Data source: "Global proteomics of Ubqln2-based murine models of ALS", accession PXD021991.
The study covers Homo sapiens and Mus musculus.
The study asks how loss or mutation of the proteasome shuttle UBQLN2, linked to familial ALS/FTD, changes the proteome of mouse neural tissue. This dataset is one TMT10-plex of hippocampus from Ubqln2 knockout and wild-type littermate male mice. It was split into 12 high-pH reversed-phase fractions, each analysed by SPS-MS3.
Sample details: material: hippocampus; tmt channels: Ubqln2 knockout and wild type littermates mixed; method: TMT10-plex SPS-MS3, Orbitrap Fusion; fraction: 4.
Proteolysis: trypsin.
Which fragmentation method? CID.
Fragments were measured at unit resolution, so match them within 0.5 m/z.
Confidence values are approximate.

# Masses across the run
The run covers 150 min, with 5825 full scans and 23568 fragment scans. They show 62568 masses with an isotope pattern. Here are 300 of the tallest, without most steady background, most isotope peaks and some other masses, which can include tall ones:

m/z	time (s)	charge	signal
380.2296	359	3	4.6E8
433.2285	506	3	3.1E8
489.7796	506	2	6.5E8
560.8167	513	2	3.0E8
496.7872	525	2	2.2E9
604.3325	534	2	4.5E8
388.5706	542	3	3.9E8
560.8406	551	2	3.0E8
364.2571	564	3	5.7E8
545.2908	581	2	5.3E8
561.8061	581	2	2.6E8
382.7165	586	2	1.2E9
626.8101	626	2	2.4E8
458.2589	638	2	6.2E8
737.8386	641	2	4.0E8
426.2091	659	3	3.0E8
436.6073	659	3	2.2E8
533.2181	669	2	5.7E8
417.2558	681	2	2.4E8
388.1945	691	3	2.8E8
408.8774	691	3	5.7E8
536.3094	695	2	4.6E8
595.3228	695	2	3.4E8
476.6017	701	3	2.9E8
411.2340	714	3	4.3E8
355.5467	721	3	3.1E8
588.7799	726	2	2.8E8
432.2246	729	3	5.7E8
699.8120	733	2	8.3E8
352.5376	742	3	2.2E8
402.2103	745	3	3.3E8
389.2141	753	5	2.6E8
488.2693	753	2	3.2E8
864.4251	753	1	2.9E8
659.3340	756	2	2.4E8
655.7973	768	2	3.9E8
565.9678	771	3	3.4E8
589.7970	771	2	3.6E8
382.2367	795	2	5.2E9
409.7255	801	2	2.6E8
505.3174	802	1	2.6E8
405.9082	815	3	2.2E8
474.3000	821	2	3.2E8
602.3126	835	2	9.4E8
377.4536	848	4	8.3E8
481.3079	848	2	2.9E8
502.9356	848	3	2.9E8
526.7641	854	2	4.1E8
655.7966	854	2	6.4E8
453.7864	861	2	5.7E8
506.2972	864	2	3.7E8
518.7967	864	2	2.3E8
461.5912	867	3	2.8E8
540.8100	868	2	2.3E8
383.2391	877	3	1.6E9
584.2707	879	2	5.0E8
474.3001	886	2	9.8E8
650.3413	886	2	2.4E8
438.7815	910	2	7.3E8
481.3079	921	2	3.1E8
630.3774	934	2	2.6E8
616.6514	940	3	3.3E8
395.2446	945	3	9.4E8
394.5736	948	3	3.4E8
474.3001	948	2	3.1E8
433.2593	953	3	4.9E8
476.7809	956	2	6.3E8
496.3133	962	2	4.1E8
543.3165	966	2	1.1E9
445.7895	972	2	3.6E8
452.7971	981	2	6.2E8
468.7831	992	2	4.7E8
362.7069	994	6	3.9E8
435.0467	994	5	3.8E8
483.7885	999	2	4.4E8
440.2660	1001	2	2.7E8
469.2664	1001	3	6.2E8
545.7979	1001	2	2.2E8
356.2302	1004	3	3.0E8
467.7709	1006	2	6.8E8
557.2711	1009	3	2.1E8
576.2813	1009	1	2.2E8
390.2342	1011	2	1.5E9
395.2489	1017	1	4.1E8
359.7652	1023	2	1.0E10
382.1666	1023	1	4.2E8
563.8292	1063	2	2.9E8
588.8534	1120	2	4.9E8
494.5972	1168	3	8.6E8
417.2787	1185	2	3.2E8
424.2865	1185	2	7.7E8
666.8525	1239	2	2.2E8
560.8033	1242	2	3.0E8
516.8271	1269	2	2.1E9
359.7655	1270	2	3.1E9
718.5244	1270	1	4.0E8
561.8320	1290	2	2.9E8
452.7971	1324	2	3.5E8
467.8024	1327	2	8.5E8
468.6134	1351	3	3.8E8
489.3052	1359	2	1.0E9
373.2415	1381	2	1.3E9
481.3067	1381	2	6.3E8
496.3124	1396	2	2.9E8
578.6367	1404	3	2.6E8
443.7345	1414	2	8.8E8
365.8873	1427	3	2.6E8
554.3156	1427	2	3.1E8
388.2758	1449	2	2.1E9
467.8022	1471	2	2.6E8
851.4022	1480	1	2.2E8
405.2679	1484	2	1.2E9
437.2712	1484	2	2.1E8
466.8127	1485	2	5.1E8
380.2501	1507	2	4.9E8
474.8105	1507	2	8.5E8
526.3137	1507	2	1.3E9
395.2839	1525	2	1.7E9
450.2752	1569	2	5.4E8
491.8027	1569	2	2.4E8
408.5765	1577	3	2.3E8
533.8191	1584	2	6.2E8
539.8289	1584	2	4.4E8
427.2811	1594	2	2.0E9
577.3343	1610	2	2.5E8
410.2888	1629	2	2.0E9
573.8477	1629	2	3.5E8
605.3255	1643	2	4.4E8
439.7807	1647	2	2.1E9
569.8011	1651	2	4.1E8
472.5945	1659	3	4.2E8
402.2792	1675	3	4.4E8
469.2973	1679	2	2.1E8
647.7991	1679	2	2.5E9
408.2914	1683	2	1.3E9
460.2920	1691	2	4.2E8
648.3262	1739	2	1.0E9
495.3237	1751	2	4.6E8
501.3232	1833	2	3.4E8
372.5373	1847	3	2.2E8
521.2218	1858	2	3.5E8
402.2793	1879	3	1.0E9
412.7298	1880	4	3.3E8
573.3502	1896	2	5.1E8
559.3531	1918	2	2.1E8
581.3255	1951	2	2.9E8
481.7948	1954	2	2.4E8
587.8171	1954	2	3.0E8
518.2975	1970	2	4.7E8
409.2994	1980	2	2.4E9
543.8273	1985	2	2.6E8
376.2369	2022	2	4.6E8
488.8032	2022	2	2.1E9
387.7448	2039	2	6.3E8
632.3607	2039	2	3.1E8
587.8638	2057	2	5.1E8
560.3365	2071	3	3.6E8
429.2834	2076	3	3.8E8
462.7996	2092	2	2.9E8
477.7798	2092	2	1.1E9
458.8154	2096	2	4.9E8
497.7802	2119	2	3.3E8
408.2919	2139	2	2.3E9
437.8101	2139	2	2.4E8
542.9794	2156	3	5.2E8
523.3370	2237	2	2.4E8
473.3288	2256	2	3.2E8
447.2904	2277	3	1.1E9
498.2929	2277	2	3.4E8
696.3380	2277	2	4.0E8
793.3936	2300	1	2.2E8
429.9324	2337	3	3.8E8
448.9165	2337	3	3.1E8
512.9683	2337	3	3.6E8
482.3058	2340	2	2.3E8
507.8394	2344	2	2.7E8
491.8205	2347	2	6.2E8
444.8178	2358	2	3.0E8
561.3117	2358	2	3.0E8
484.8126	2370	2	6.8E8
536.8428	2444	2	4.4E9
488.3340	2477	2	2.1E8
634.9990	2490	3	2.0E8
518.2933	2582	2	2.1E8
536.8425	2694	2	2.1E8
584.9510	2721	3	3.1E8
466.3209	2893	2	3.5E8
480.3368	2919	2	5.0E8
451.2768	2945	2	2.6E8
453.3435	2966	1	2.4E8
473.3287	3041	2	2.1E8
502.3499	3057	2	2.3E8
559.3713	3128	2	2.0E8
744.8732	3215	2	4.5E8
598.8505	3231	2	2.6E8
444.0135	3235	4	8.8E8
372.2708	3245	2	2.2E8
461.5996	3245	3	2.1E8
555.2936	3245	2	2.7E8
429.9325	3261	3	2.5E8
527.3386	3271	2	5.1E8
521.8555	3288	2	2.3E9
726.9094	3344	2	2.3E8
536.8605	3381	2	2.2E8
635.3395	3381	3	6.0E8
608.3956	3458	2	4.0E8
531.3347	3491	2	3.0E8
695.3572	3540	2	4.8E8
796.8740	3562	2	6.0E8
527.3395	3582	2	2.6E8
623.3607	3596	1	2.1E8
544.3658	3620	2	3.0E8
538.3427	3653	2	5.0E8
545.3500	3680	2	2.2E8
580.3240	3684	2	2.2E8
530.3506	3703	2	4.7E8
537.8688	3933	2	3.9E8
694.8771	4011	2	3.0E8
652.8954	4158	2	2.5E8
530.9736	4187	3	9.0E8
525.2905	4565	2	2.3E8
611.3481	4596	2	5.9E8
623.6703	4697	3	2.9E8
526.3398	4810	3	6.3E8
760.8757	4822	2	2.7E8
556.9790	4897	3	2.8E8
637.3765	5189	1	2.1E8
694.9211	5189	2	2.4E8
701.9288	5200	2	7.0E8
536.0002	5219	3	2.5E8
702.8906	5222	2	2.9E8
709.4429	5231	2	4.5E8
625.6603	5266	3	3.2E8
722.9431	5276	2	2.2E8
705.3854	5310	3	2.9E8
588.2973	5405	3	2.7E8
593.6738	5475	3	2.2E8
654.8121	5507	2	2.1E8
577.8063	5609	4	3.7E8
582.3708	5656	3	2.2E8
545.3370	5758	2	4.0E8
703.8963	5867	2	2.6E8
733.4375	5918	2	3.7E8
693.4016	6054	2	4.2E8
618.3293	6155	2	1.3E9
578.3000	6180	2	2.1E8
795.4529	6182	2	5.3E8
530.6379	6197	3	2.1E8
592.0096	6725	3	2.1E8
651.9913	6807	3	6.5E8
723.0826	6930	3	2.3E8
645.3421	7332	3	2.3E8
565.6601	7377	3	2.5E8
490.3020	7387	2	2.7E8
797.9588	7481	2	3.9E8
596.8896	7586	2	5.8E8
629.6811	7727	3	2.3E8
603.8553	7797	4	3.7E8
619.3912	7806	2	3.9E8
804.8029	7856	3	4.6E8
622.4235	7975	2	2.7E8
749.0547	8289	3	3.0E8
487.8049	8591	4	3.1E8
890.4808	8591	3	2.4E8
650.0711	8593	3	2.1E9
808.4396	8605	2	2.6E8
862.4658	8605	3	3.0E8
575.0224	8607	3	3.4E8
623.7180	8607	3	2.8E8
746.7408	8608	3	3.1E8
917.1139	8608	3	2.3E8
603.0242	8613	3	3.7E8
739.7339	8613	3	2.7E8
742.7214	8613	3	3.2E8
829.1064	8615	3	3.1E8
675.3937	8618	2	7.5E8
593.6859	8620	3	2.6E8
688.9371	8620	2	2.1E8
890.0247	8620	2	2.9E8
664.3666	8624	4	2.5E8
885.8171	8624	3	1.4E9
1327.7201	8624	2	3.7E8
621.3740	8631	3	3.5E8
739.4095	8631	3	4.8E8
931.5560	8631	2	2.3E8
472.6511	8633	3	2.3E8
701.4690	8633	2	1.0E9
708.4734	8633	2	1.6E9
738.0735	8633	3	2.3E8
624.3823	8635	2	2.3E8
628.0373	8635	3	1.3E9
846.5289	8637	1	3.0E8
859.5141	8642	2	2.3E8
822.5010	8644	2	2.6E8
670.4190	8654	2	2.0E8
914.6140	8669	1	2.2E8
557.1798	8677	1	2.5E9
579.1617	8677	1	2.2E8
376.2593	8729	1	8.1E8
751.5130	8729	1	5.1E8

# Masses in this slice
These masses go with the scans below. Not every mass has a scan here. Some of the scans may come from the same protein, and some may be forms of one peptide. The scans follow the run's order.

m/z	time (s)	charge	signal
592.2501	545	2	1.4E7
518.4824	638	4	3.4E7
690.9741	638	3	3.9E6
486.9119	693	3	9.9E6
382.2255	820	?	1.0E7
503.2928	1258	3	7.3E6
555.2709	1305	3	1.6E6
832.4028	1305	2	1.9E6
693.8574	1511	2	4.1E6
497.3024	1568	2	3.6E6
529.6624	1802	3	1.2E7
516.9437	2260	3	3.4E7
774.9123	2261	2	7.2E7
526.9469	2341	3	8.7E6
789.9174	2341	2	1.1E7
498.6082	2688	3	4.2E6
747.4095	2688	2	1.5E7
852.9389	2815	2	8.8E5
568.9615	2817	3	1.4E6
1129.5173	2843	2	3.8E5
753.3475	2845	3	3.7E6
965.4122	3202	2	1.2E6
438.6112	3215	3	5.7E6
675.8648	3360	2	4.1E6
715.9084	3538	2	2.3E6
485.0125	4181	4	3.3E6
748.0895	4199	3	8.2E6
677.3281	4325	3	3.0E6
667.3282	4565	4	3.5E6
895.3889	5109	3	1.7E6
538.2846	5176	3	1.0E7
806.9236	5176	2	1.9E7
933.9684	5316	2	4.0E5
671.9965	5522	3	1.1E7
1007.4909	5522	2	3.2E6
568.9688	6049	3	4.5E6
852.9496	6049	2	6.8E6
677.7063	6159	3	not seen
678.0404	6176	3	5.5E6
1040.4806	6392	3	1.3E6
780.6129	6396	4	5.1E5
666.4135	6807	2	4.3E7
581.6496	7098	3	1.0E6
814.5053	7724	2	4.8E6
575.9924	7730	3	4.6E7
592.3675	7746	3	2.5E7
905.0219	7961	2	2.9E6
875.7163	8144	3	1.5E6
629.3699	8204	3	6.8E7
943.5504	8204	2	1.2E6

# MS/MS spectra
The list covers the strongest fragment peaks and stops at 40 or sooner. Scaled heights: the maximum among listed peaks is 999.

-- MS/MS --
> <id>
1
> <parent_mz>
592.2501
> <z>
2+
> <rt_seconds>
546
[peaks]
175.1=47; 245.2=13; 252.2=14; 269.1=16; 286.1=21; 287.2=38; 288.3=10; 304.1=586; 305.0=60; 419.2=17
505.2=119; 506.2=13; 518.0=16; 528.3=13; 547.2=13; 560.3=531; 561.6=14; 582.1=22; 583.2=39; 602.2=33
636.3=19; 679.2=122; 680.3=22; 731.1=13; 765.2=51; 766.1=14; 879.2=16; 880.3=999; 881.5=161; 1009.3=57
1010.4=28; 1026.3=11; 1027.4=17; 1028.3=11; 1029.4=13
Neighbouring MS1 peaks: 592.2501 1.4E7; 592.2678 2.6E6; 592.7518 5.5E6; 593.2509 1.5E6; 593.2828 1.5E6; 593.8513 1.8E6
Peak annotations: 175.1: y1, 304.1: y2, 419.2: y3, 679.2: y5, 505.2: b2, 636.3: b3, 765.2: b4, 880.3: b5, 1009.3: b6, 286.1: y2-H2O, 583.2: prec-H2O++, 506.2: b2 iso1, 680.3: y5 iso1, 766.1: b4 iso1, 1010.4: b6 iso1
Top candidate: [TMT6plex]-C[Carbamidomethyl]DMEDER
Posterior probability: 0.99
From: Ras-related protein Rab-3C (Rab3c, P62823) (or a close relative)

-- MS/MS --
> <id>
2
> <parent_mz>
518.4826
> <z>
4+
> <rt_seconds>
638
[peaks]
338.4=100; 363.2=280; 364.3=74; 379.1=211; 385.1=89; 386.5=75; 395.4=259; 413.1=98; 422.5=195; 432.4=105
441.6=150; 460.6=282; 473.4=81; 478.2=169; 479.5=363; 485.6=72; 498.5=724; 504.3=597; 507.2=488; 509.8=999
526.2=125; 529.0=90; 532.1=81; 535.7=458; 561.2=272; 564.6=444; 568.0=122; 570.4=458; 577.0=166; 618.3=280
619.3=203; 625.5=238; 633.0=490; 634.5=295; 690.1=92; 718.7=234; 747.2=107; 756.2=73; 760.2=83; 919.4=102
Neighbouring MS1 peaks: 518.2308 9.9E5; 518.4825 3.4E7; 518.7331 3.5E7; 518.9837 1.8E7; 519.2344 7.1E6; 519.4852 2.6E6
Peak annotations: 363.2: y3, 478.2: y4, 577.0: y12++, 385.1: y12+++, 634.5: y13++, 485.6: y14+++, 756.2: y15++, 504.3: y15+++, 561.2: b3, 618.3: b4, 919.4: b6, 529.0: b7++, 633.0: b9++, 690.1: b11++, 564.6: b8++ or b15-H2O+++, 364.3: y3 iso1
Top candidate: [TMT6plex]-DSEGWDHAHGGGTGDTSR
Posterior probability: 0.99
From: Rabphilin-3A (Rph3a, P47708)

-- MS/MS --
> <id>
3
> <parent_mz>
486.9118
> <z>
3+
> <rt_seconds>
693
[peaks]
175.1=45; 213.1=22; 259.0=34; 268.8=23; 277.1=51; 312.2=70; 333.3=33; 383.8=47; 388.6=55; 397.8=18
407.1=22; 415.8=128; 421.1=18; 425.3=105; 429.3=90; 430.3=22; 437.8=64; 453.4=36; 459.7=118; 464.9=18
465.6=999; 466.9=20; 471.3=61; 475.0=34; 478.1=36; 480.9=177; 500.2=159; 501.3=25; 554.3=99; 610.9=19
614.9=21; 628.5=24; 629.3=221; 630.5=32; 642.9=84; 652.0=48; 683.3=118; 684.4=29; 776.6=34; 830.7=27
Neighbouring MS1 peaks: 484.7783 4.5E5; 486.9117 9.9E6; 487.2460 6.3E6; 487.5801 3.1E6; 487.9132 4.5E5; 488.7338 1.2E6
Peak annotations: 175.1: y1, 312.2: y2, 425.3: y3, 213.1: y3++, 554.3: y4, 683.3: y5, 415.8: y6++, 429.3: b2, 500.2: b3, 629.3: b4, 388.6: b5++, 453.4: b6++, 642.9: b9++, 430.3: b2 iso1, 501.3: b3 iso1, 630.5: b4 iso1, 684.4: y5 iso1
Top candidate: [TMT6plex]-QAAEM[Oxidation]EELHR
Posterior probability: 0.99
From: Protein piccolo (Pclo, Q9QYX7) (or a close relative)

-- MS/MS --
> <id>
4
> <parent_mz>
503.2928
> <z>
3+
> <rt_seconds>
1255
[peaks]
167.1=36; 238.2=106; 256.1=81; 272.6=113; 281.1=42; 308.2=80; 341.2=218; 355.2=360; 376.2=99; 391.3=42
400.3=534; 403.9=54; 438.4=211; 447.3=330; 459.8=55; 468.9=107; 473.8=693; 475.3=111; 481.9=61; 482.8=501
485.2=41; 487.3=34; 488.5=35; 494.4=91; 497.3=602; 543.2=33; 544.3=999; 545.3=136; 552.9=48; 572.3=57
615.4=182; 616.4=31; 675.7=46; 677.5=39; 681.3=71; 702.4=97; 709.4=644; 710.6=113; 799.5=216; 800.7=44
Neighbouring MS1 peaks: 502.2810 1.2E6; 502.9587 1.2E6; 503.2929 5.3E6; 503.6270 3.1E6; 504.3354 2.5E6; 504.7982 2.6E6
Peak annotations: 376.2: y1, 544.3: y3, 272.6: y3++, 615.4: y4, 308.2: y4++, 702.4: y5, 799.5: y6, 400.3: y6++, 468.9: y7++, 475.3: b3, 238.2: b3++, 572.3: b4, 709.4: b5, 355.2: b5++, 403.9: b6++, 482.8: b8++, 391.3: y6-H2O++, 459.8: y7-H2O++, 438.4: b7-H2O++, 473.8: b8-H2O++, 447.3: y2 or a3, 497.3: prec-H2O+++, 545.3: y3 iso1, 616.4: y4 iso1
Top candidate: [TMT6plex]-STGPHPSAPAK[TMT6plex]
Posterior probability: 0.99
From: Protein piccolo (Pclo, Q9QYX7)

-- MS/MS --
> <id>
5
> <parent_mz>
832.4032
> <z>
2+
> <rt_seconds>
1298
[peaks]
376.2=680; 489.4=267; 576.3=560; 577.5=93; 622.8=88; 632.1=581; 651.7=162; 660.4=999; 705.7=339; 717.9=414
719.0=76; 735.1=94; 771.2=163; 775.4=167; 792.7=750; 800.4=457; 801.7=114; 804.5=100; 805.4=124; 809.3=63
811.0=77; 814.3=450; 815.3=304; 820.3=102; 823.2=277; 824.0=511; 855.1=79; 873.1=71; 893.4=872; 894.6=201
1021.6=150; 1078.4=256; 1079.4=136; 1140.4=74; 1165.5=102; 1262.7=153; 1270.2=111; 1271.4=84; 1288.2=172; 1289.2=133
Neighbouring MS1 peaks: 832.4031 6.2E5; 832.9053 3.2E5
Peak annotations: 376.2: y1, 489.4: y2, 576.3: y3, 705.7: y4, 792.7: y5, 893.4: y6, 1021.6: y7, 1078.4: y8, 1165.5: y9, 1262.7: y10, 632.1: y10++, 660.4: y11++, 717.9: y12++, 771.2: b8, 1288.2: b13, 622.8: y10-H2O++, 855.1: b9-NH3, 775.4: y5-NH3 or y13++, 823.2: prec-H2O++, 1079.4: y8 iso1, 1289.2: b13 iso1
Top candidate: NDDGPSGQTSESLK[TMT6plex]
Posterior probability: 0.99
From: SAFB-like transcription modulator (Sltm, Q8CH25)

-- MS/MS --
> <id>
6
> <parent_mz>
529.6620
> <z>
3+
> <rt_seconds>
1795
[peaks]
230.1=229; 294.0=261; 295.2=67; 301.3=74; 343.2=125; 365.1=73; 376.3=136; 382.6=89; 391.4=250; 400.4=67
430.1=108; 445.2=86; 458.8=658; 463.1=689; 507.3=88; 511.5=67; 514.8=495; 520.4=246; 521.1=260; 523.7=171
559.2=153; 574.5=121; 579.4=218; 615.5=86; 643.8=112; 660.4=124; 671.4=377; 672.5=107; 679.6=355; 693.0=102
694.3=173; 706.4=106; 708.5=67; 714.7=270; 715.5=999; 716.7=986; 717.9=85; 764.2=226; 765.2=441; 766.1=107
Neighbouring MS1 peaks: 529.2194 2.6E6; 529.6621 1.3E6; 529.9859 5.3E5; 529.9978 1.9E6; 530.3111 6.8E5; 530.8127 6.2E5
Peak annotations: 376.3: y1, 574.5: y3, 671.4: y4, 514.8: y5++, 579.4: y6++, 643.8: y7++, 301.3: b1, 430.1: b2, 559.2: b3, 458.8: b4++, 507.3: b5++, 523.7: prec-H2O+++, 672.5: y4 iso1
Top candidate: [TMT6plex]-AEEK[TMT6plex]PPTK[TMT6plex]
Posterior probability: 0.99
From: Sodium channel regulatory subunit beta-4 (Scn4b, Q7M729)

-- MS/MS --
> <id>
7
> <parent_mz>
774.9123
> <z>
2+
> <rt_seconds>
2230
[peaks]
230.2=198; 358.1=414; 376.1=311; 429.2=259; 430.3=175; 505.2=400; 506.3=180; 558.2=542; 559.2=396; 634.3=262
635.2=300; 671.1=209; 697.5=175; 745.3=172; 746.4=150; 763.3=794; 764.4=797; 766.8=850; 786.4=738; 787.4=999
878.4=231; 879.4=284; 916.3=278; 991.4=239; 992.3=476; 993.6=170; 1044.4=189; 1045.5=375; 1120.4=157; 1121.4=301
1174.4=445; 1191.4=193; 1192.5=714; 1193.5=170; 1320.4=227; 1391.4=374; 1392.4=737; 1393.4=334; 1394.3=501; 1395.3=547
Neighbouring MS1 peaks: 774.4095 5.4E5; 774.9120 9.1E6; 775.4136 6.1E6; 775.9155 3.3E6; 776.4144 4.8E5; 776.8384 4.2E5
Peak annotations: 376.1: y1, 505.2: y2, 634.3: y3, 763.3: y4, 878.4: y5, 991.4: y6, 1120.4: y7, 1191.4: y8, 358.1: b1, 429.2: b2, 558.2: b3, 786.4: b5, 1044.4: b7, 745.3: y4-H2O, 766.8: prec-NH3++, 506.3: y2 iso1
Top candidate: [TMT6plex]-QAELDEEEK[TMT6plex]
Posterior probability: 0.99
From: Protein piccolo (Pclo, Q9QYX7) (or a close relative)

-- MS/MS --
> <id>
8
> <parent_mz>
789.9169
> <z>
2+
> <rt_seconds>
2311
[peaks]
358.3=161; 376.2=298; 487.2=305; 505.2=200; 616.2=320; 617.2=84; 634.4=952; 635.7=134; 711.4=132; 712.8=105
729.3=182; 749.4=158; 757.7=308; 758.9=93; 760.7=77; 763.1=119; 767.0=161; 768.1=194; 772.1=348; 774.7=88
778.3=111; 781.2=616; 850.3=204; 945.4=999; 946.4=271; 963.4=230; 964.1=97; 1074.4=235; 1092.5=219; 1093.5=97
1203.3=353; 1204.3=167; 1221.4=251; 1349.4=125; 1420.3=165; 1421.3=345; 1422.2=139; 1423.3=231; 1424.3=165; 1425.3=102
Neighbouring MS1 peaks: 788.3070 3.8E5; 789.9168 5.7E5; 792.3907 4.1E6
Peak annotations: 376.2: y1, 505.2: y2, 634.4: y3, 749.4: y4, 850.3: y5, 963.4: y6, 1092.5: y7, 1221.4: y8, 487.2: b2, 616.2: b3, 729.3: b4, 945.4: b6, 1074.4: b7, 1203.3: b8, 711.4: b4-H2O, 358.3: b1 or y1-H2O, 781.2: prec-H2O++, 617.2: b3 iso1, 1093.5: y7 iso1, 1204.3: b8 iso1
Top candidate: [TMT6plex]-QEELTDEEK[TMT6plex]
Posterior probability: 0.99
From: Rabphilin-3A (Rph3a, P47708)

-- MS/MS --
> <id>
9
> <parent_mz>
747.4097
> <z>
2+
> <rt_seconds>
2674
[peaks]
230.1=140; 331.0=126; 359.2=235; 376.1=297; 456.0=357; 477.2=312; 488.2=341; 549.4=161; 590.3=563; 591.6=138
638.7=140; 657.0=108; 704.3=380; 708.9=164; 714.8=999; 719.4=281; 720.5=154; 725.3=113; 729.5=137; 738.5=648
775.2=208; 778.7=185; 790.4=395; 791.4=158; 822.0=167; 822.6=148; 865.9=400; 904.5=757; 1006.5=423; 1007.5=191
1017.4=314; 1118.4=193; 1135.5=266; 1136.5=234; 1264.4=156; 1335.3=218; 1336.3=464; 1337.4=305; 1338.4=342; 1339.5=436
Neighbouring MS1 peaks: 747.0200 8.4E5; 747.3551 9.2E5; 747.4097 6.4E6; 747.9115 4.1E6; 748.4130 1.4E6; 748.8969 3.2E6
Peak annotations: 376.1: y1, 477.2: y2, 590.3: y3, 719.4: y4, 790.4: y5, 1006.5: y7, 1135.5: y8, 359.2: b1, 488.2: b2, 704.3: b4, 775.2: b5, 904.5: b6, 1017.4: b7, 1118.4: b8, 331.0: a1, 738.5: prec-H2O++, 720.5: y4 iso1, 791.4: y5 iso1, 1007.5: y7 iso1, 1136.5: y8 iso1
Top candidate: [TMT6plex]-EESEAELTK[TMT6plex]
Posterior probability: 0.99
From: Protein piccolo (Pclo, Q9QYX7)

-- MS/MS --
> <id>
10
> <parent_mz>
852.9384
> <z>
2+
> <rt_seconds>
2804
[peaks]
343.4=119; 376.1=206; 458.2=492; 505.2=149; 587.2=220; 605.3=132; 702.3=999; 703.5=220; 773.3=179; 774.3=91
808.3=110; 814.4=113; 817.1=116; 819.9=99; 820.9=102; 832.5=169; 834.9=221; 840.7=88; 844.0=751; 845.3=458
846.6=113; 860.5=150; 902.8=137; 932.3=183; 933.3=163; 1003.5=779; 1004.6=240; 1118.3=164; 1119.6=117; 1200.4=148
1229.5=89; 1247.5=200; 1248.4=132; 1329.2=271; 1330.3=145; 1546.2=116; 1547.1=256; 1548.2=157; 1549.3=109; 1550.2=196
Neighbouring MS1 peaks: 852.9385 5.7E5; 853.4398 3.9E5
Peak annotations: 376.1: y1, 505.2: y2, 845.3: y5, 932.3: y6, 1003.5: y7, 1118.3: y8, 1247.5: y9, 458.2: b2, 587.2: b3, 702.3: b4, 773.3: b5, 1200.4: b9, 1229.5: y9-H2O, 844.0: prec-H2O++, 774.3: b5 iso1, 1004.6: y7 iso1, 1248.4: y9 iso1
Top candidate: [TMT6plex]-LDEDASPNEEK[TMT6plex]
Posterior probability: 0.99
From: Kinesin light chain (Klc2, Q91YS4)

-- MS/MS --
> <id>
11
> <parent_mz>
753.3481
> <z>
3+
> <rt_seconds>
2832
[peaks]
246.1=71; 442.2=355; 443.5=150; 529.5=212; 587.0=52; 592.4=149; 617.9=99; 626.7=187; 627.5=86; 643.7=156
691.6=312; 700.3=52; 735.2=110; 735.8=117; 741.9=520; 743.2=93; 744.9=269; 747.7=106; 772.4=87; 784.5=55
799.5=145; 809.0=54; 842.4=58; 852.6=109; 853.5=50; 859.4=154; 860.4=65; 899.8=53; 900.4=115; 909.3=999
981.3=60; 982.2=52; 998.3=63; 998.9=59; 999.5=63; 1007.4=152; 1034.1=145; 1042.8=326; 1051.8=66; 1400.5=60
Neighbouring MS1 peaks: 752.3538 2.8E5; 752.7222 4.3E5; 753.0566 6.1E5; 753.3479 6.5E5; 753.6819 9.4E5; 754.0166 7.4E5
Peak annotations: 246.1: y2, 442.2: y4, 772.4: y7, 859.4: y8, 852.6: b6, 981.3: b7, 592.4: b9++, 700.3: b11++, 909.3: b15++, 1007.4: b17++, 1042.8: b18++, 842.4: y8-NH3, 626.7: b10-H2O++, 691.6: b11-H2O++, 799.5: b13-H2O++, 899.8: b15-H2O++, 529.5: y5 or y10-H2O++, 747.7: prec-H2O+++, 853.5: b6 iso1, 860.4: y8 iso1
Top candidate: [TMT6plex]-ASYDSVEDSSESENSPVAR
Posterior probability: 0.90
From: Protein piccolo (Pclo, Q9QYX7)

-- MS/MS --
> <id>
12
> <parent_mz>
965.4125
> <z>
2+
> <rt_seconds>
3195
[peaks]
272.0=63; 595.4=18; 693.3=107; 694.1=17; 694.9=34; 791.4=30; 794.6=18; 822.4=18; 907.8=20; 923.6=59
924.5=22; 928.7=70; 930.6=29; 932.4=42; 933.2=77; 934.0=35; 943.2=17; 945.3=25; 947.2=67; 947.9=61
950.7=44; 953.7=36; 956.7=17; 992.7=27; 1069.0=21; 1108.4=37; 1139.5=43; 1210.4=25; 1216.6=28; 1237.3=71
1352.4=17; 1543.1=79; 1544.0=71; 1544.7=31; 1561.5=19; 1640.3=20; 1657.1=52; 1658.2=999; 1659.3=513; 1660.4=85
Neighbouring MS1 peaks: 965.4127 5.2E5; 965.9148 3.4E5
Peak annotations: 272.0: y2, 791.4: y7, 1108.4: y10, 1237.3: y11, 693.3: b4, 822.4: b5, 1139.5: b8
Top candidate: [TMT6plex]-GQYDEMGESMADDPR
Posterior probability: 0.99
From: Protein piccolo (Pclo, Q9QYX7)

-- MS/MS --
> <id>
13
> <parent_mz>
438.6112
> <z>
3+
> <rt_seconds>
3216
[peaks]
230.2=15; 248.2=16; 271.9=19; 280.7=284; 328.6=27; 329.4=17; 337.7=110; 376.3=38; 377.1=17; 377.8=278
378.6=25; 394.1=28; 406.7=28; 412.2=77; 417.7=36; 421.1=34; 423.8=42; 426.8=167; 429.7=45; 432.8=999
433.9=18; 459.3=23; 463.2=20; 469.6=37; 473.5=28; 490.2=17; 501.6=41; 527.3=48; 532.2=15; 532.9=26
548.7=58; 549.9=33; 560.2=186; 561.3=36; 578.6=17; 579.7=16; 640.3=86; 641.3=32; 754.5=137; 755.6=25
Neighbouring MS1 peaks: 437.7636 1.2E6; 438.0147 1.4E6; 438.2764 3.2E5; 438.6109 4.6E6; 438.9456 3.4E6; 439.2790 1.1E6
Peak annotations: 376.3: y1, 473.5: y2, 560.2: y3, 280.7: y3++, 337.7: y4++, 754.5: b5, 377.8: b5++, 432.8: prec-H2O+++, 561.3: y3 iso1, 755.6: b5 iso1
Top candidate: [TMT6plex]-SNPLLSPK[TMT6plex]
Posterior probability: 0.95
From: Proliferation marker protein Ki-67 (Mki67, E9PVX6)

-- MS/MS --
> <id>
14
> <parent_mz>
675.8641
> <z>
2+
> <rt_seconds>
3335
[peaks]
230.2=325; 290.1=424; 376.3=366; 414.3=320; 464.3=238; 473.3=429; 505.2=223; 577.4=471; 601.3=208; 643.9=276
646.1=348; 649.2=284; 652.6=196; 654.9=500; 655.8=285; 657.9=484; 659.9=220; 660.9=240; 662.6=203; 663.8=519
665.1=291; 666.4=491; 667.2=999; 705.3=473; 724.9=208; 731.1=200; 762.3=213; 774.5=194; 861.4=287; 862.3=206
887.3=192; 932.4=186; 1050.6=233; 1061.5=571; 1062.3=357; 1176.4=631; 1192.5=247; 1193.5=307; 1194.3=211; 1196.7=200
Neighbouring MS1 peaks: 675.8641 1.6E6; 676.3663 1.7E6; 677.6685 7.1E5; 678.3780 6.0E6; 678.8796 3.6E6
Peak annotations: 290.1: y2, 646.1: y6, 774.5: y7, 887.3: y8, 1050.6: y9, 464.3: b2, 577.4: b3, 705.3: b4, 762.3: b5, 861.4: b6, 932.4: b7, 1061.5: b8, 1176.4: b9, 666.4: prec-H2O++, 1062.3: b8 iso1
Top candidate: [TMT6plex]-AYLQGVAEDR
Posterior probability: 0.99
From: Protein piccolo (Pclo, Q9QYX7)

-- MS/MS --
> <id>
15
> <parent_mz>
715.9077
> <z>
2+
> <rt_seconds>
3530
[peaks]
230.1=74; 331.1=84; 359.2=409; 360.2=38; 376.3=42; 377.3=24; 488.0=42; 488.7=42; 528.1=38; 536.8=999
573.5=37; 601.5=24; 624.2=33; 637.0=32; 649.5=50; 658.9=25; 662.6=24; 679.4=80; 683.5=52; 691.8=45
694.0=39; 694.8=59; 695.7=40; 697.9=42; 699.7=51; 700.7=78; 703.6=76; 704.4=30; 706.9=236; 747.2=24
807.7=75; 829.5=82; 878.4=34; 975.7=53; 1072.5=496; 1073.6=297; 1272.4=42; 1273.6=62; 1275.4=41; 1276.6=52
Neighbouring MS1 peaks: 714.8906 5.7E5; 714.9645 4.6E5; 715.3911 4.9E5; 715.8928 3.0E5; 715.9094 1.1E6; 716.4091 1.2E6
Peak annotations: 376.3: y1, 649.5: y3, 807.7: y5, 975.7: y7, 1072.5: y8, 359.2: b1, 331.1: a1, 536.8: y8++ or y2, 706.9: prec-H2O++, 360.2: b1 iso1, 1073.6: y8 iso1
Top candidate: [TMT6plex]-EPPATGLC[Carbamidomethyl]K[TMT6plex]
Posterior probability: 0.99
From: IQ motif and SEC7 domain-containing protein 2 (Iqsec2, Q5DU25)

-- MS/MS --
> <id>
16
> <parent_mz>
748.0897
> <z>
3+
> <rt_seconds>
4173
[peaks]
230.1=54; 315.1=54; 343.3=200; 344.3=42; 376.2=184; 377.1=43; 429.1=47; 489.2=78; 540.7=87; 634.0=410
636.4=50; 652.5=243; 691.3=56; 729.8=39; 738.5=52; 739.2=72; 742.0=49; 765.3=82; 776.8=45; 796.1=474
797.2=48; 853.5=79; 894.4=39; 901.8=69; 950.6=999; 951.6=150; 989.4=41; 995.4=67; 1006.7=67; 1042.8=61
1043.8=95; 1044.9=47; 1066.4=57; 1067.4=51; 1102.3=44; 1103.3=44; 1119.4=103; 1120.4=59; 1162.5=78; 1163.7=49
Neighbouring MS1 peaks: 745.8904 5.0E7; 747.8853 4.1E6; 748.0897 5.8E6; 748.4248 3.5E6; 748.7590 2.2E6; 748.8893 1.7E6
Peak annotations: 376.2: y1, 691.3: y4, 1162.5: y9, 796.1: y11++, 853.5: y12++, 950.6: y14++, 343.3: b1, 652.5: b4, 540.7: b6++, 315.1: a1, 634.0: y14+++ or y3, 377.1: y1 iso1
Top candidate: [TMT6plex]-LPPDAK[TMT6plex]PSASEGEEK[TMT6plex]
Posterior probability: 0.99
From: Protein piccolo (Pclo, Q9QYX7)

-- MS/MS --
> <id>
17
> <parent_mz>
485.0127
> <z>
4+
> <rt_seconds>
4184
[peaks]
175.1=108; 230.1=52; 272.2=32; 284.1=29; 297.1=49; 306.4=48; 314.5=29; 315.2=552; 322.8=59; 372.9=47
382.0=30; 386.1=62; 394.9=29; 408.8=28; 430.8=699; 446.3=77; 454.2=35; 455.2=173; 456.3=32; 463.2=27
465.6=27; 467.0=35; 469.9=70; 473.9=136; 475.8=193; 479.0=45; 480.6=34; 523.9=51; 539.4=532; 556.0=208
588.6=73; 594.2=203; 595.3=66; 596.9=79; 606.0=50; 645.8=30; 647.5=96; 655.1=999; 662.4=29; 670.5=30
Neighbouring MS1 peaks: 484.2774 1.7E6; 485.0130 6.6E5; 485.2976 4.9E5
Peak annotations: 175.1: y1, 272.2: y2, 315.2: y3++, 446.3: y5++, 539.4: y6++, 596.9: y7++, 647.5: y8++, 430.8: b5++, 523.9: b6++, 655.1: b8++, 556.0: b9+++
Top candidate: [TMT6plex]-REETDWFDK[TMT6plex]PR
Posterior probability: 0.99
From: Protein piccolo (Pclo, Q9QYX7)

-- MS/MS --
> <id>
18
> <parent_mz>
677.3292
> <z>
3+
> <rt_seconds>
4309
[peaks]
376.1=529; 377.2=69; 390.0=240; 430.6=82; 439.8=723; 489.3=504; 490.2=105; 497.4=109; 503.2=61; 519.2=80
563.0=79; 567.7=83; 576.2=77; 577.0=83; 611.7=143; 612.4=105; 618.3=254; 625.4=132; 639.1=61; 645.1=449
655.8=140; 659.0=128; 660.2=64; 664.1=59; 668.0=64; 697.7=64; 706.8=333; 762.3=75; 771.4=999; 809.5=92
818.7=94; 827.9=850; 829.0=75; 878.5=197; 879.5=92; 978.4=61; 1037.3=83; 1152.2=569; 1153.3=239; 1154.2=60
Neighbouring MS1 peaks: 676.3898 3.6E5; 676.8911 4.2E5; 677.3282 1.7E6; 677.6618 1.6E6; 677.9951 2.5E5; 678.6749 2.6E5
Peak annotations: 376.1: y1, 489.3: y2, 618.3: y3, 878.5: y5, 439.8: y5++, 497.4: y6++, 1037.3: b7, 519.2: b7++, 1152.2: b8, 577.0: b8++, 625.4: b9++, 706.8: b10++, 771.4: b11++, 827.9: b12++, 567.7: b8-H2O++, 697.7: b10-H2O++, 762.3: b11-H2O++, 818.7: b12-H2O++, 377.2: y1 iso1, 490.2: y2 iso1, 879.5: y5 iso1, 1153.3: b8 iso1
Top candidate: [TMT6plex]-AEEDSM[Oxidation]EDPYELK[TMT6plex]
Posterior probability: 0.99
From: Protein piccolo (Pclo, Q9QYX7)

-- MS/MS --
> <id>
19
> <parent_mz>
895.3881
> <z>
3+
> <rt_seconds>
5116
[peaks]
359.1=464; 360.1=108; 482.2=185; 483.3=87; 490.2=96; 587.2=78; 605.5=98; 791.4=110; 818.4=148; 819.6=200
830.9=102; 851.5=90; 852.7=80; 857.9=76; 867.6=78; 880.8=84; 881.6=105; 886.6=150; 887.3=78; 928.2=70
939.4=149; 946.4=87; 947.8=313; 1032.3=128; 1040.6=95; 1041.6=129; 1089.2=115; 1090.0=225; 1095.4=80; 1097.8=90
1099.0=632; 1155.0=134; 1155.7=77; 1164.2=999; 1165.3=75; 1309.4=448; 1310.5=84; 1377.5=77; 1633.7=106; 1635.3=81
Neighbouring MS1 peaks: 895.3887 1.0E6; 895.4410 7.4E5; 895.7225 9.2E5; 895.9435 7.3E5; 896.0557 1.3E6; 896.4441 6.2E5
Peak annotations: 359.1: y3, 490.2: y4, 605.5: y5, 791.4: y6, 819.6: y13++, 818.4: b6, 946.4: b7, 947.8: b15++, 1040.6: b16++, 1097.8: b17++, 587.2: y5-H2O, 1089.2: b17-H2O++, 360.1: y3 iso1
Top candidate: [TMT6plex]-SVDTSVQTDDEDQDEWDMPSR
Posterior probability: 0.90
From: Protein piccolo (Pclo, Q9QYX7)

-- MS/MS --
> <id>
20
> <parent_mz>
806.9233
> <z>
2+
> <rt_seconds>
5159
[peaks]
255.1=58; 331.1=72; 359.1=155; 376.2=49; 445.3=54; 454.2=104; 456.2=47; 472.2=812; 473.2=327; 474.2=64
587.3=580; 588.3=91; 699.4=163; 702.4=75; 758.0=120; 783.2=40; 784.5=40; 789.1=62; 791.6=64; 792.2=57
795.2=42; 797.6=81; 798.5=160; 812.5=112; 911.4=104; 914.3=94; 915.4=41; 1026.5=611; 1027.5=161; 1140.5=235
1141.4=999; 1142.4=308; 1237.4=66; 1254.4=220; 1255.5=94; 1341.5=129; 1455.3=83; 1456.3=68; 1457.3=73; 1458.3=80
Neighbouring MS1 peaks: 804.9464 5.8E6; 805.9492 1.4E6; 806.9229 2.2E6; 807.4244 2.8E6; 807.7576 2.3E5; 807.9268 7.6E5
Peak annotations: 472.2: y4, 587.3: y5, 702.4: y6, 914.3: y8, 1140.5: y10, 699.4: b4, 812.5: b5, 911.4: b6, 1026.5: b7, 1141.4: b8, 1341.5: b10, 255.1: y2-NH3, 454.2: y4-H2O, 783.2: y7-H2O, 456.2: b2-NH3, 795.2: b5-NH3, 331.1: a1, 445.3: a2, 784.5: a5, 359.1: y3 or b1, 1254.4: y11 or b9, 797.6: prec-H2O++, 588.3: y5 iso1, 915.4: y8 iso1, 1027.5: b7 iso1, 1142.4: b8 iso1
Top candidate: [TMT6plex]-ENPELVDDLSPR
Posterior probability: 0.99
From: Protein piccolo (Pclo, Q9QYX7)

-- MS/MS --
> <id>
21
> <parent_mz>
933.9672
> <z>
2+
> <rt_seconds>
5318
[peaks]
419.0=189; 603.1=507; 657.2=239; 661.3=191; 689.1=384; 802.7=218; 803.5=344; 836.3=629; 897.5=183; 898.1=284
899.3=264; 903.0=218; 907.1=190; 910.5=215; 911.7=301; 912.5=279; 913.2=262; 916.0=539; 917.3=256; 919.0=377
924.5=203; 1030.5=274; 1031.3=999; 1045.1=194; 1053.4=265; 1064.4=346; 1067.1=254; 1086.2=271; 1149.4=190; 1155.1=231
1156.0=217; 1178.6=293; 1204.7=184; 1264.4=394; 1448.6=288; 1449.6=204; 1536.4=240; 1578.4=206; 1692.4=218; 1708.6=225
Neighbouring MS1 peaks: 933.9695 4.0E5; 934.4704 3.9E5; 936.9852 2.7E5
Peak annotations: 419.0: y3, 603.1: y5, 803.5: y7, 1031.3: y9, 1178.6: y10, 1536.4: y13, 689.1: b4, 836.3: b5, 1064.4: b7, 1264.4: b9, 1448.6: b11, 917.3: b6-H2O, 661.3: a4, 1449.6: b11 iso1
Top candidate: [TMT6plex]-TTQEFVEAEAIEDR
Posterior probability: 0.99
From: SAFB-like transcription modulator (Sltm, Q8CH25)

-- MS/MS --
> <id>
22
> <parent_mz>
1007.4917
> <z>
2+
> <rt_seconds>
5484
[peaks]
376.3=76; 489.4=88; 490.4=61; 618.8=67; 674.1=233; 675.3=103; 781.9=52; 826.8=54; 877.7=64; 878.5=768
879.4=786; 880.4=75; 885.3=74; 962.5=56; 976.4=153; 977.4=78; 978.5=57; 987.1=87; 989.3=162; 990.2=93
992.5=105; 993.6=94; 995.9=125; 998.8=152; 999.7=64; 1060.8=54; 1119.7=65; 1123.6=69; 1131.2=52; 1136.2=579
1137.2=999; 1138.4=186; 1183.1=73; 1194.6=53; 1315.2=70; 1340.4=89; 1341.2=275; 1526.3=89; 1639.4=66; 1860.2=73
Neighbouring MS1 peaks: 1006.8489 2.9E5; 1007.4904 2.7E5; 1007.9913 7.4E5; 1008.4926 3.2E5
Against scan 18, this peptide measures about 16.00 Da lighter. The peaks in common include that scan's y1, y2 and y5. Shifted by that mass: scan 18's b8 to 1136.2.
Peak annotations: 376.3: y1, 489.4: y2, 878.5: y5, 1340.4: y9, 674.1: b4, 1136.2: b8, 976.4: y6-NH3, 998.8: prec-H2O++, 675.3: b4 iso1, 977.4: y6-NH3 iso1
Top candidate: [TMT6plex]-AEEDSMEDPYELK[TMT6plex]
Posterior probability: 0.99
From: Protein piccolo (Pclo, Q9QYX7)

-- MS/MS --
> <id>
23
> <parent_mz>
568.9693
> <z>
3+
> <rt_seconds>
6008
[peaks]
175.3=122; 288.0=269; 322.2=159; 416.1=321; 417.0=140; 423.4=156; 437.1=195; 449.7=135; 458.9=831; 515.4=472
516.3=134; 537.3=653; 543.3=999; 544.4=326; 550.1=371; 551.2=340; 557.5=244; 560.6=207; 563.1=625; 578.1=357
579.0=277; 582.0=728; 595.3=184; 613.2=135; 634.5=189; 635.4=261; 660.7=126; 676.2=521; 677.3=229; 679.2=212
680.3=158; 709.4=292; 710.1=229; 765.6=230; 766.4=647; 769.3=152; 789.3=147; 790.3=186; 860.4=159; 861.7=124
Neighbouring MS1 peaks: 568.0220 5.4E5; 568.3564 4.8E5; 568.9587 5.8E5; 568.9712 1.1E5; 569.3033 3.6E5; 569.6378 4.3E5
Peak annotations: 175.3: y1, 288.0: y2, 676.2: y5, 789.3: y6, 860.4: y7, 423.4: b6++, 458.9: b7++, 515.4: b8++, 595.3: b9++, 709.4: b11++, 449.7: b7-H2O++, 563.1: prec-H2O+++, 677.3: y5 iso1
Top candidate: [TMT6plex]-QSNASQALC[Carbamidomethyl]DIIR
Posterior probability: 0.90
From: Serine/threonine-protein phosphatase 6 regulatory subunit 2 (Ppp6r2, Q8R3Q2)

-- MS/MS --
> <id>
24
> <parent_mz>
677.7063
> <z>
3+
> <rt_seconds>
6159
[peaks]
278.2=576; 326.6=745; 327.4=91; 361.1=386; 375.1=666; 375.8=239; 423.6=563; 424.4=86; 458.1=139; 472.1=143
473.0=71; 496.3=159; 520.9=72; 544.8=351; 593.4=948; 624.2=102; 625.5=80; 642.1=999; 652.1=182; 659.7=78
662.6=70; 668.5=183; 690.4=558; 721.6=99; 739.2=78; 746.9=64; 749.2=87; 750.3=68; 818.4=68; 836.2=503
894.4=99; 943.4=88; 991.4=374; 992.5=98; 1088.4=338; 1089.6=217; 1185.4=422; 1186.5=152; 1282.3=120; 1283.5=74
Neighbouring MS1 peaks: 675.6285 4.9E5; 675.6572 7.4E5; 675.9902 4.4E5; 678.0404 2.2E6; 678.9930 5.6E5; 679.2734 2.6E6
Peak annotations: 668.5: y3, 894.4: y5, 991.4: y6, 496.3: y6++, 1088.4: y7, 544.8: y7++, 1185.4: y8, 593.4: y8++, 1282.3: y9, 642.1: y9++, 690.4: y10++, 739.2: y11++, 836.2: y13++, 361.1: b1, 458.1: b2, 278.2: b3++, 652.1: b4, 326.6: b4++, 749.2: b5, 375.1: b5++, 423.6: b6++, 943.4: b7, 472.1: b7++, 520.9: b8++, 746.9: b12++, 624.2: a4, 818.4: a6, 992.5: y6 iso1, 1089.6: y7 iso1, 1186.5: y8 iso1, 1283.5: y9 iso1
Top candidate: [TMT6plex]-MPPPPPPPPPEEYK[TMT6plex]
Posterior probability: 0.99
From: IQ motif and SEC7 domain-containing protein 2 (Iqsec2, Q5DU25)

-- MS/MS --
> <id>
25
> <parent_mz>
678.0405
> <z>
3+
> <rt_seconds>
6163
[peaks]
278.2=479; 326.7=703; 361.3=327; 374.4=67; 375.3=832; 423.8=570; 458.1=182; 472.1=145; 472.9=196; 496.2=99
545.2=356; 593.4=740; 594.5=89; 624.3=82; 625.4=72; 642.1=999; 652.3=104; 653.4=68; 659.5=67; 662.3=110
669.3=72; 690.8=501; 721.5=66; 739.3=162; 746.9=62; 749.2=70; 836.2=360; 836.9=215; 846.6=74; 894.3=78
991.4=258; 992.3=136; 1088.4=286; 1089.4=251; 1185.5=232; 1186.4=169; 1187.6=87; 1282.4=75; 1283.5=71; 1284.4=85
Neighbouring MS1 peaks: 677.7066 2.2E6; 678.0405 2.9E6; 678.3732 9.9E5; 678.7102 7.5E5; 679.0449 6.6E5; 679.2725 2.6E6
Peak annotations: 894.3: y5, 991.4: y6, 496.2: y6++, 1088.4: y7, 545.2: y7++, 1185.5: y8, 593.4: y8++, 1282.4: y9, 642.1: y9++, 690.8: y10++, 739.3: y11++, 836.2: y13++, 361.3: b1, 458.1: b2, 278.2: b3++, 652.3: b4, 326.7: b4++, 749.2: b5, 375.3: b5++, 423.8: b6++, 472.1: b7++, 746.9: b12++, 624.3: a4, 992.3: y6 iso1, 1186.4: y8 iso1, 1283.5: y9 iso1
Top candidate: [TMT6plex]-MPPPPPPPPPEEYK[TMT6plex] as its M+1 isotope
Posterior probability: 0.99
From: IQ motif and SEC7 domain-containing protein 2 (Iqsec2, Q5DU25)

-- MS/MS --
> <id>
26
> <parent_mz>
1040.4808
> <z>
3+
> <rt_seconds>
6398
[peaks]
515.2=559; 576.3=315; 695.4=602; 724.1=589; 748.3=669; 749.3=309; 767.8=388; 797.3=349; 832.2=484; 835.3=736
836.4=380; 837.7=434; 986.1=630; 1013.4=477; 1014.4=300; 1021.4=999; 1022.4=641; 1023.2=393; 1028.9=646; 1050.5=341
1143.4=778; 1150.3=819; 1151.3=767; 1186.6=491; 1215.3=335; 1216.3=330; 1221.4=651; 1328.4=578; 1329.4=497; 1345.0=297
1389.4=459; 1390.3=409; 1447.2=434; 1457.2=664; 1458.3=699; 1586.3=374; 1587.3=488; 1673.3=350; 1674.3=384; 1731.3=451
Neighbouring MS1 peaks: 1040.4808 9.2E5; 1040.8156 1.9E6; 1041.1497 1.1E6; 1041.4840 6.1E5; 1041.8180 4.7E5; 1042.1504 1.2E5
Peak annotations: 576.3: y6, 748.3: y8, 835.3: y9, 1021.4: y10, 1150.3: y11, 1221.4: y12, 695.4: y14++, 724.1: y15++, 767.8: y16++, 832.2: y17++, 515.2: b3, 797.3: b6, 1013.4: b8, 837.7: b14++, 1143.4: b20++, 1186.6: b21++, 1345.0: b25++, 1215.3: b22++ or b10, 749.3: y8 iso1, 836.4: y9 iso1, 1014.4: b8 iso1, 1022.4: y10 iso1
Top candidate: [TMT6plex]-DVAGPQSESDLEESGPAAEWSGDGSGSLR
Posterior probability: 0.99
From: Kinesin light chain (Klc2, Q91YS4)

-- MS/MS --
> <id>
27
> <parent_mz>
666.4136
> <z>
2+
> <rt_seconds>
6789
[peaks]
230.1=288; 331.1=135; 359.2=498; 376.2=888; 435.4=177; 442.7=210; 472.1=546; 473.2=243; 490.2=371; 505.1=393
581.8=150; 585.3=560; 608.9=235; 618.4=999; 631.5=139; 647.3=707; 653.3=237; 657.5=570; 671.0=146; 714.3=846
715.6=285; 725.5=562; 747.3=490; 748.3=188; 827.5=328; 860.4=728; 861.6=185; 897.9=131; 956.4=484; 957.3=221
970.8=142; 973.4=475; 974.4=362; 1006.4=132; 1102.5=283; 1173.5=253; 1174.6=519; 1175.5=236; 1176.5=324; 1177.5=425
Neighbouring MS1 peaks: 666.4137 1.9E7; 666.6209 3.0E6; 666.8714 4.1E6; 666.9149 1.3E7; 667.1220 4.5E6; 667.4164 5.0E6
Peak annotations: 376.2: y1, 505.1: y2, 618.4: y3, 747.3: y4, 860.4: y5, 973.4: y6, 359.2: b1, 472.1: b2, 585.3: b3, 714.3: b4, 827.5: b5, 956.4: b6, 331.1: a1, 657.5: prec-H2O++, 748.3: y4 iso1, 861.6: y5 iso1, 957.3: b6 iso1, 974.4: y6 iso1
Top candidate: [TMT6plex]-ELLELEK[TMT6plex]
Posterior probability: 0.95
From: Protein piccolo (Pclo, Q9QYX7) (or a close relative)

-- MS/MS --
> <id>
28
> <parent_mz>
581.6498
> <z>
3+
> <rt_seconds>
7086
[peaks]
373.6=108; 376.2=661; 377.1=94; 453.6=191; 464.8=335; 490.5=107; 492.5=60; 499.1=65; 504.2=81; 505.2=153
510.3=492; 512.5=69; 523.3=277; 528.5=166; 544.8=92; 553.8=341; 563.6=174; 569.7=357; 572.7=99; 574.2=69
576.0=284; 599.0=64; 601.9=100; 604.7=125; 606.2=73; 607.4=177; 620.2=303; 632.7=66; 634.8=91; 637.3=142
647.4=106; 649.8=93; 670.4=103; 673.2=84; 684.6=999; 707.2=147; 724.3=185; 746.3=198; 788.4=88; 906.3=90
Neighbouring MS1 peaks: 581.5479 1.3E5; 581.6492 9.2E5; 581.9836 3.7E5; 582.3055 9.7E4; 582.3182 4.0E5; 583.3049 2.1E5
Peak annotations: 376.2: y1, 523.3: y2, 637.3: y3, 724.3: y4, 499.1: y6++, 647.4: b4, 746.3: b5, 373.6: b5++, 906.3: b6, 453.6: b6++, 510.3: b7++, 553.8: b8++, 684.6: b10++, 544.8: b8-H2O++, 601.9: b9-H2O++, 377.1: y1 iso1
Top candidate: [TMT6plex]-SAC[Carbamidomethyl]VVC[Carbamidomethyl]LSNFK[TMT6plex]
Posterior probability: 0.99
From: Mitochondrial ubiquitin ligase activator of NFKB 1 (Mul1, Q8VCM5)

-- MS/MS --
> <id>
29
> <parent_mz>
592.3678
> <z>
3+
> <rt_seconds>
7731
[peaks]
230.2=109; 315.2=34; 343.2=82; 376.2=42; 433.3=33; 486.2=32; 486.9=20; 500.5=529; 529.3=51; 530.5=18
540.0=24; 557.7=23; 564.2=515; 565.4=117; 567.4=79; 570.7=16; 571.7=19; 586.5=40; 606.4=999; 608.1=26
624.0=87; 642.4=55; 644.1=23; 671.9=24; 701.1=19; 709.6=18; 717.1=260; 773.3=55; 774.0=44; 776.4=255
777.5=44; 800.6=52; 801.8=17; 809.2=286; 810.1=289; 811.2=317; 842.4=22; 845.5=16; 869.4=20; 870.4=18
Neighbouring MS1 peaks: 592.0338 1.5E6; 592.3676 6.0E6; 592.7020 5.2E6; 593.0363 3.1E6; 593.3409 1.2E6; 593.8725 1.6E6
Peak annotations: 376.2: y1, 433.3: y2, 564.2: y3, 776.4: y5, 567.4: y6++, 624.0: y7++, 717.1: y8++, 343.2: b1, 529.3: b2, 642.4: b3, 500.5: b4++, 606.4: b6++, 671.9: b7++, 540.0: b5-H2O++, 315.2: a1, 586.5: prec-H2O+++, 565.4: y3 iso1, 777.5: y5 iso1
Top candidate: [TMT6plex]-LWLK[TMT6plex]PDMGK[TMT6plex]
Posterior probability: 0.99
From: Rabphilin-3A (Rph3a, P47708)

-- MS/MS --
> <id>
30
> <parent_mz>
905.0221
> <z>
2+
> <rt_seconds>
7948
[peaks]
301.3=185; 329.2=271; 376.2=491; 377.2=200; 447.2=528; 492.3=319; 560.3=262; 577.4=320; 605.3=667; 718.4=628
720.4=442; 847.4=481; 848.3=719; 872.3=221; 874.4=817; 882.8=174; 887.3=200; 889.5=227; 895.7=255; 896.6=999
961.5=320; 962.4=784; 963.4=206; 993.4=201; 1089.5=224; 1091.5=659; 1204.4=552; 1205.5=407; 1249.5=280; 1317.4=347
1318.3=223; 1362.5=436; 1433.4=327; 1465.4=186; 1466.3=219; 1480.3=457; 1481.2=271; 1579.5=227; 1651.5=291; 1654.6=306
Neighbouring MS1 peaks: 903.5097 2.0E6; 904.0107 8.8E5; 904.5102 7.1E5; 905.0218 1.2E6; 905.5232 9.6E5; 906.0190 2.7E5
Peak annotations: 376.2: y1, 447.2: y2, 560.3: y3, 720.4: y4, 848.3: y6, 962.4: y7, 1091.5: y8, 1204.4: y9, 329.2: b1, 492.3: b2, 605.3: b3, 718.4: b4, 847.4: b5, 961.5: b6, 1089.5: b8, 1249.5: b9, 577.4: a3, 895.7: prec-H2O++, 963.4: y7 iso1, 1205.5: y9 iso1
Top candidate: [TMT6plex]-VYLLENGAC[Carbamidomethyl]IAK[TMT6plex]
Posterior probability: 0.90
Alternative assignments: [TMT6plex]-VYLLENGAC[Carbamidomethyl]LAK[TMT6plex] 0.10
Mass alone cannot separate the I and L versions.
From: Regulating synaptic membrane exocytosis protein 1 (Rims1, Q99NE5) (or a close relative)

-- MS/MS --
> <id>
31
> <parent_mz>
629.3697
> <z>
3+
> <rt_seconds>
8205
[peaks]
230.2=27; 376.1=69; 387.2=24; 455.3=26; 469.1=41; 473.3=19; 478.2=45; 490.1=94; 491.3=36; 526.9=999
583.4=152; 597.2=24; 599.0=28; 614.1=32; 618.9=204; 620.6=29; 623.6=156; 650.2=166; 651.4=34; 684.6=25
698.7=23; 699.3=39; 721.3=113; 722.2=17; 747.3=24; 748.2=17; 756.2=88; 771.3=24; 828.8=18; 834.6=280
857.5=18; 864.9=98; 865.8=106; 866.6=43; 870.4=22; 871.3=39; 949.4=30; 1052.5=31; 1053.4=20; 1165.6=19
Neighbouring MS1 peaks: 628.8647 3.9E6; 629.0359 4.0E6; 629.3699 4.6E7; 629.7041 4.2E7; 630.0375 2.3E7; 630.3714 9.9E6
Peak annotations: 376.1: y1, 490.1: y2, 650.2: y3, 721.3: y4, 949.4: y6, 771.3: y11++, 469.1: b6++, 1052.5: b7, 526.9: b7++, 1165.6: b8, 583.4: b8++, 618.9: b9++, 699.3: b10++, 756.2: b11++, 597.2: b3-NH3, 623.6: prec-H2O+++, 491.3: y2 iso1, 651.4: y3 iso1, 722.2: y4 iso1, 1053.4: b7 iso1
Top candidate: [TMT6plex]-DRLPLLDIAC[Carbamidomethyl]NK[TMT6plex]
Posterior probability: 0.99
From: Phytanoyl-CoA hydroxylase-interacting protein (Phyhip, Q8K0S0)

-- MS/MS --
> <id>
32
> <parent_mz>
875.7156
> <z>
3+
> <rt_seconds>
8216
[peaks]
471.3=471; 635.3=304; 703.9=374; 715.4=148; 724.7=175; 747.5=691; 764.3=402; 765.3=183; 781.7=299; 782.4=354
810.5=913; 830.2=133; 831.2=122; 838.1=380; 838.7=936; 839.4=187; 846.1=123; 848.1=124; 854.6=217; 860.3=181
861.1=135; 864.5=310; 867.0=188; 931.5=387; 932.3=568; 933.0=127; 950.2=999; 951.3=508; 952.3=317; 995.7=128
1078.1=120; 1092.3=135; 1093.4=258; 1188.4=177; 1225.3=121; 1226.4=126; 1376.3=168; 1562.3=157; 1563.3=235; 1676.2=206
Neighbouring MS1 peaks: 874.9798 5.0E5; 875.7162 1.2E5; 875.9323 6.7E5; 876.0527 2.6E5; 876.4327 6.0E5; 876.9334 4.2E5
Peak annotations: 635.3: y5, 764.3: y6, 950.2: y7, 1078.1: y17++, 471.3: b2, 724.7: b10++, 781.7: b11++, 838.7: b12++, 931.5: b13++, 1226.4: b18++, 715.4: b4 or b10-H2O++, 765.3: y6 iso1, 951.3: y7 iso1
Top candidate: [TMT6plex]-IQPFDDDEEEDIWEDDETR
Posterior probability: 0.90
From: Serine/threonine-protein phosphatase 6 regulatory subunit 2 (Ppp6r2, Q8R3Q2)

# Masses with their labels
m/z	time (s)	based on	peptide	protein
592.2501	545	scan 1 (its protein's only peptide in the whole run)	[TMT6plex]-C[Carbamidomethyl]DMEDER	Rab3c (or a close relative) (rests on one peptide)
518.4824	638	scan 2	[TMT6plex]-DSEGWDHAHGGGTGDTSR	Rph3a
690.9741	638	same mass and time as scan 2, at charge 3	[TMT6plex]-DSEGWDHAHGGGTGDTSR	Rph3a
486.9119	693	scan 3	[TMT6plex]-QAAEM[Oxidation]EELHR	Pclo (or a close relative)
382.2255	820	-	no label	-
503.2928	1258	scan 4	[TMT6plex]-STGPHPSAPAK[TMT6plex]	Pclo
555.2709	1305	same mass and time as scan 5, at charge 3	NDDGPSGQTSESLK[TMT6plex]	Sltm
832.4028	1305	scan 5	NDDGPSGQTSESLK[TMT6plex]	Sltm
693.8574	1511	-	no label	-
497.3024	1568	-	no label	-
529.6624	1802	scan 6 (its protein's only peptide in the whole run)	[TMT6plex]-AEEK[TMT6plex]PPTK[TMT6plex]	Scn4b (rests on one peptide)
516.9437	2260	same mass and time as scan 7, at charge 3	[TMT6plex]-QAELDEEEK[TMT6plex]	Pclo (or a close relative)
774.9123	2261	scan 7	[TMT6plex]-QAELDEEEK[TMT6plex]	Pclo (or a close relative)
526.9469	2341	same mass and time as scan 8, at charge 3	[TMT6plex]-QEELTDEEK[TMT6plex]	Rph3a
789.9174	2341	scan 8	[TMT6plex]-QEELTDEEK[TMT6plex]	Rph3a
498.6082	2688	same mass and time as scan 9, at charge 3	[TMT6plex]-EESEAELTK[TMT6plex]	Pclo
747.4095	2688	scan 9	[TMT6plex]-EESEAELTK[TMT6plex]	Pclo
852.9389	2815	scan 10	[TMT6plex]-LDEDASPNEEK[TMT6plex]	Klc2
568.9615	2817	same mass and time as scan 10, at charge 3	[TMT6plex]-LDEDASPNEEK[TMT6plex]	Klc2
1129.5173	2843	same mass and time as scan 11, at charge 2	[TMT6plex]-ASYDSVEDSSESENSPVAR	Pclo
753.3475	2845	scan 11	[TMT6plex]-ASYDSVEDSSESENSPVAR	Pclo
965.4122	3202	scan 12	[TMT6plex]-GQYDEMGESMADDPR	Pclo
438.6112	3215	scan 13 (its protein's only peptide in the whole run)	[TMT6plex]-SNPLLSPK[TMT6plex]	Mki67 (rests on one peptide)
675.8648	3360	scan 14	[TMT6plex]-AYLQGVAEDR	Pclo
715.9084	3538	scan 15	[TMT6plex]-EPPATGLC[Carbamidomethyl]K[TMT6plex]	Iqsec2
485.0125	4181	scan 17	[TMT6plex]-REETDWFDK[TMT6plex]PR	Pclo
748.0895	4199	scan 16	[TMT6plex]-LPPDAK[TMT6plex]PSASEGEEK[TMT6plex]	Pclo
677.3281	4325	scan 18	[TMT6plex]-AEEDSM[Oxidation]EDPYELK[TMT6plex]	Pclo
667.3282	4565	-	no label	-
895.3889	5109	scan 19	[TMT6plex]-SVDTSVQTDDEDQDEWDMPSR	Pclo
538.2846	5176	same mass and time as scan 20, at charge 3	[TMT6plex]-ENPELVDDLSPR	Pclo
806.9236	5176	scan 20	[TMT6plex]-ENPELVDDLSPR	Pclo
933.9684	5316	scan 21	[TMT6plex]-TTQEFVEAEAIEDR	Sltm
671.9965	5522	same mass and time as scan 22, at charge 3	[TMT6plex]-AEEDSMEDPYELK[TMT6plex]	Pclo
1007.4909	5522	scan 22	[TMT6plex]-AEEDSMEDPYELK[TMT6plex]	Pclo
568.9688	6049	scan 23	[TMT6plex]-QSNASQALC[Carbamidomethyl]DIIR	Ppp6r2
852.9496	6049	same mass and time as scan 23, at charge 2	[TMT6plex]-QSNASQALC[Carbamidomethyl]DIIR	Ppp6r2
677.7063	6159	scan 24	[TMT6plex]-MPPPPPPPPPEEYK[TMT6plex]	Iqsec2
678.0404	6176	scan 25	[TMT6plex]-MPPPPPPPPPEEYK[TMT6plex] as its M+1 isotope	Iqsec2
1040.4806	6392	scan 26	[TMT6plex]-DVAGPQSESDLEESGPAAEWSGDGSGSLR	Klc2
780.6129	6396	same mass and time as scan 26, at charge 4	[TMT6plex]-DVAGPQSESDLEESGPAAEWSGDGSGSLR	Klc2
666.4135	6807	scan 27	[TMT6plex]-ELLELEK[TMT6plex]	Pclo (or a close relative)
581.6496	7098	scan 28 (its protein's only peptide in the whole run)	[TMT6plex]-SAC[Carbamidomethyl]VVC[Carbamidomethyl]LSNFK[TMT6plex]	Mul1 (rests on one peptide)
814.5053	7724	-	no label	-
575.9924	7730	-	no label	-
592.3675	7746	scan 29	[TMT6plex]-LWLK[TMT6plex]PDMGK[TMT6plex]	Rph3a
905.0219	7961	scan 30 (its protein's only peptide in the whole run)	[TMT6plex]-VYLLENGAC[Carbamidomethyl]IAK[TMT6plex]	Rims1 (or a close relative) (rests on one peptide)
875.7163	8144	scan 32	[TMT6plex]-IQPFDDDEEEDIWEDDETR	Ppp6r2
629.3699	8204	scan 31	[TMT6plex]-DRLPLLDIAC[Carbamidomethyl]NK[TMT6plex]	Phyhip
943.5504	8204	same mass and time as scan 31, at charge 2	[TMT6plex]-DRLPLLDIAC[Carbamidomethyl]NK[TMT6plex]	Phyhip

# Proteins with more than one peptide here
- Scans 2, 8 and 29: 3 peptides of Rabphilin-3A (Rph3a, P47708). These scans cover residues 43-51, 244-261 and 579-587 of its 681 residues.
- Scans 3, 4, 7, 9, 11, 12, 14, 16, 17, 18, 19, 20, 22 and 27: 13 peptides of Protein piccolo (Pclo, Q9QYX7). These scans cover residues 920-930, 1184-1198, 1430-1441, 1443-1461, 1779-1788, 2258-2266, 3148-3154, 3350-3364, 3396-3416, 3712-3720, 3750-3759, 4038-4050 and 4367-4377 of its 5068 residues. 3 of the peptides could also come from a close relative.
- Scans 5 and 21: 2 peptides of SAFB-like transcription modulator (Sltm, Q8CH25). These scans cover residues 150-163 and 527-540 of its 1031 residues.
- Scans 10 and 26: 2 peptides of Kinesin light chain (Klc2, Q91YS4). These scans cover residues 146-156 and 510-538 of its 619 residues.
- Scans 15, 24 and 25: 2 peptides of IQ motif and SEC7 domain-containing protein 2 (Iqsec2, Q5DU25). These scans cover residues 713-721 and 1170-1183 of its 1478 residues.
- Scans 23 and 32: 2 peptides of Serine/threonine-protein phosphatase 6 regulatory subunit 2 (Ppp6r2, Q8R3Q2). These scans cover residues 208-220 and 602-620 of its 923 residues.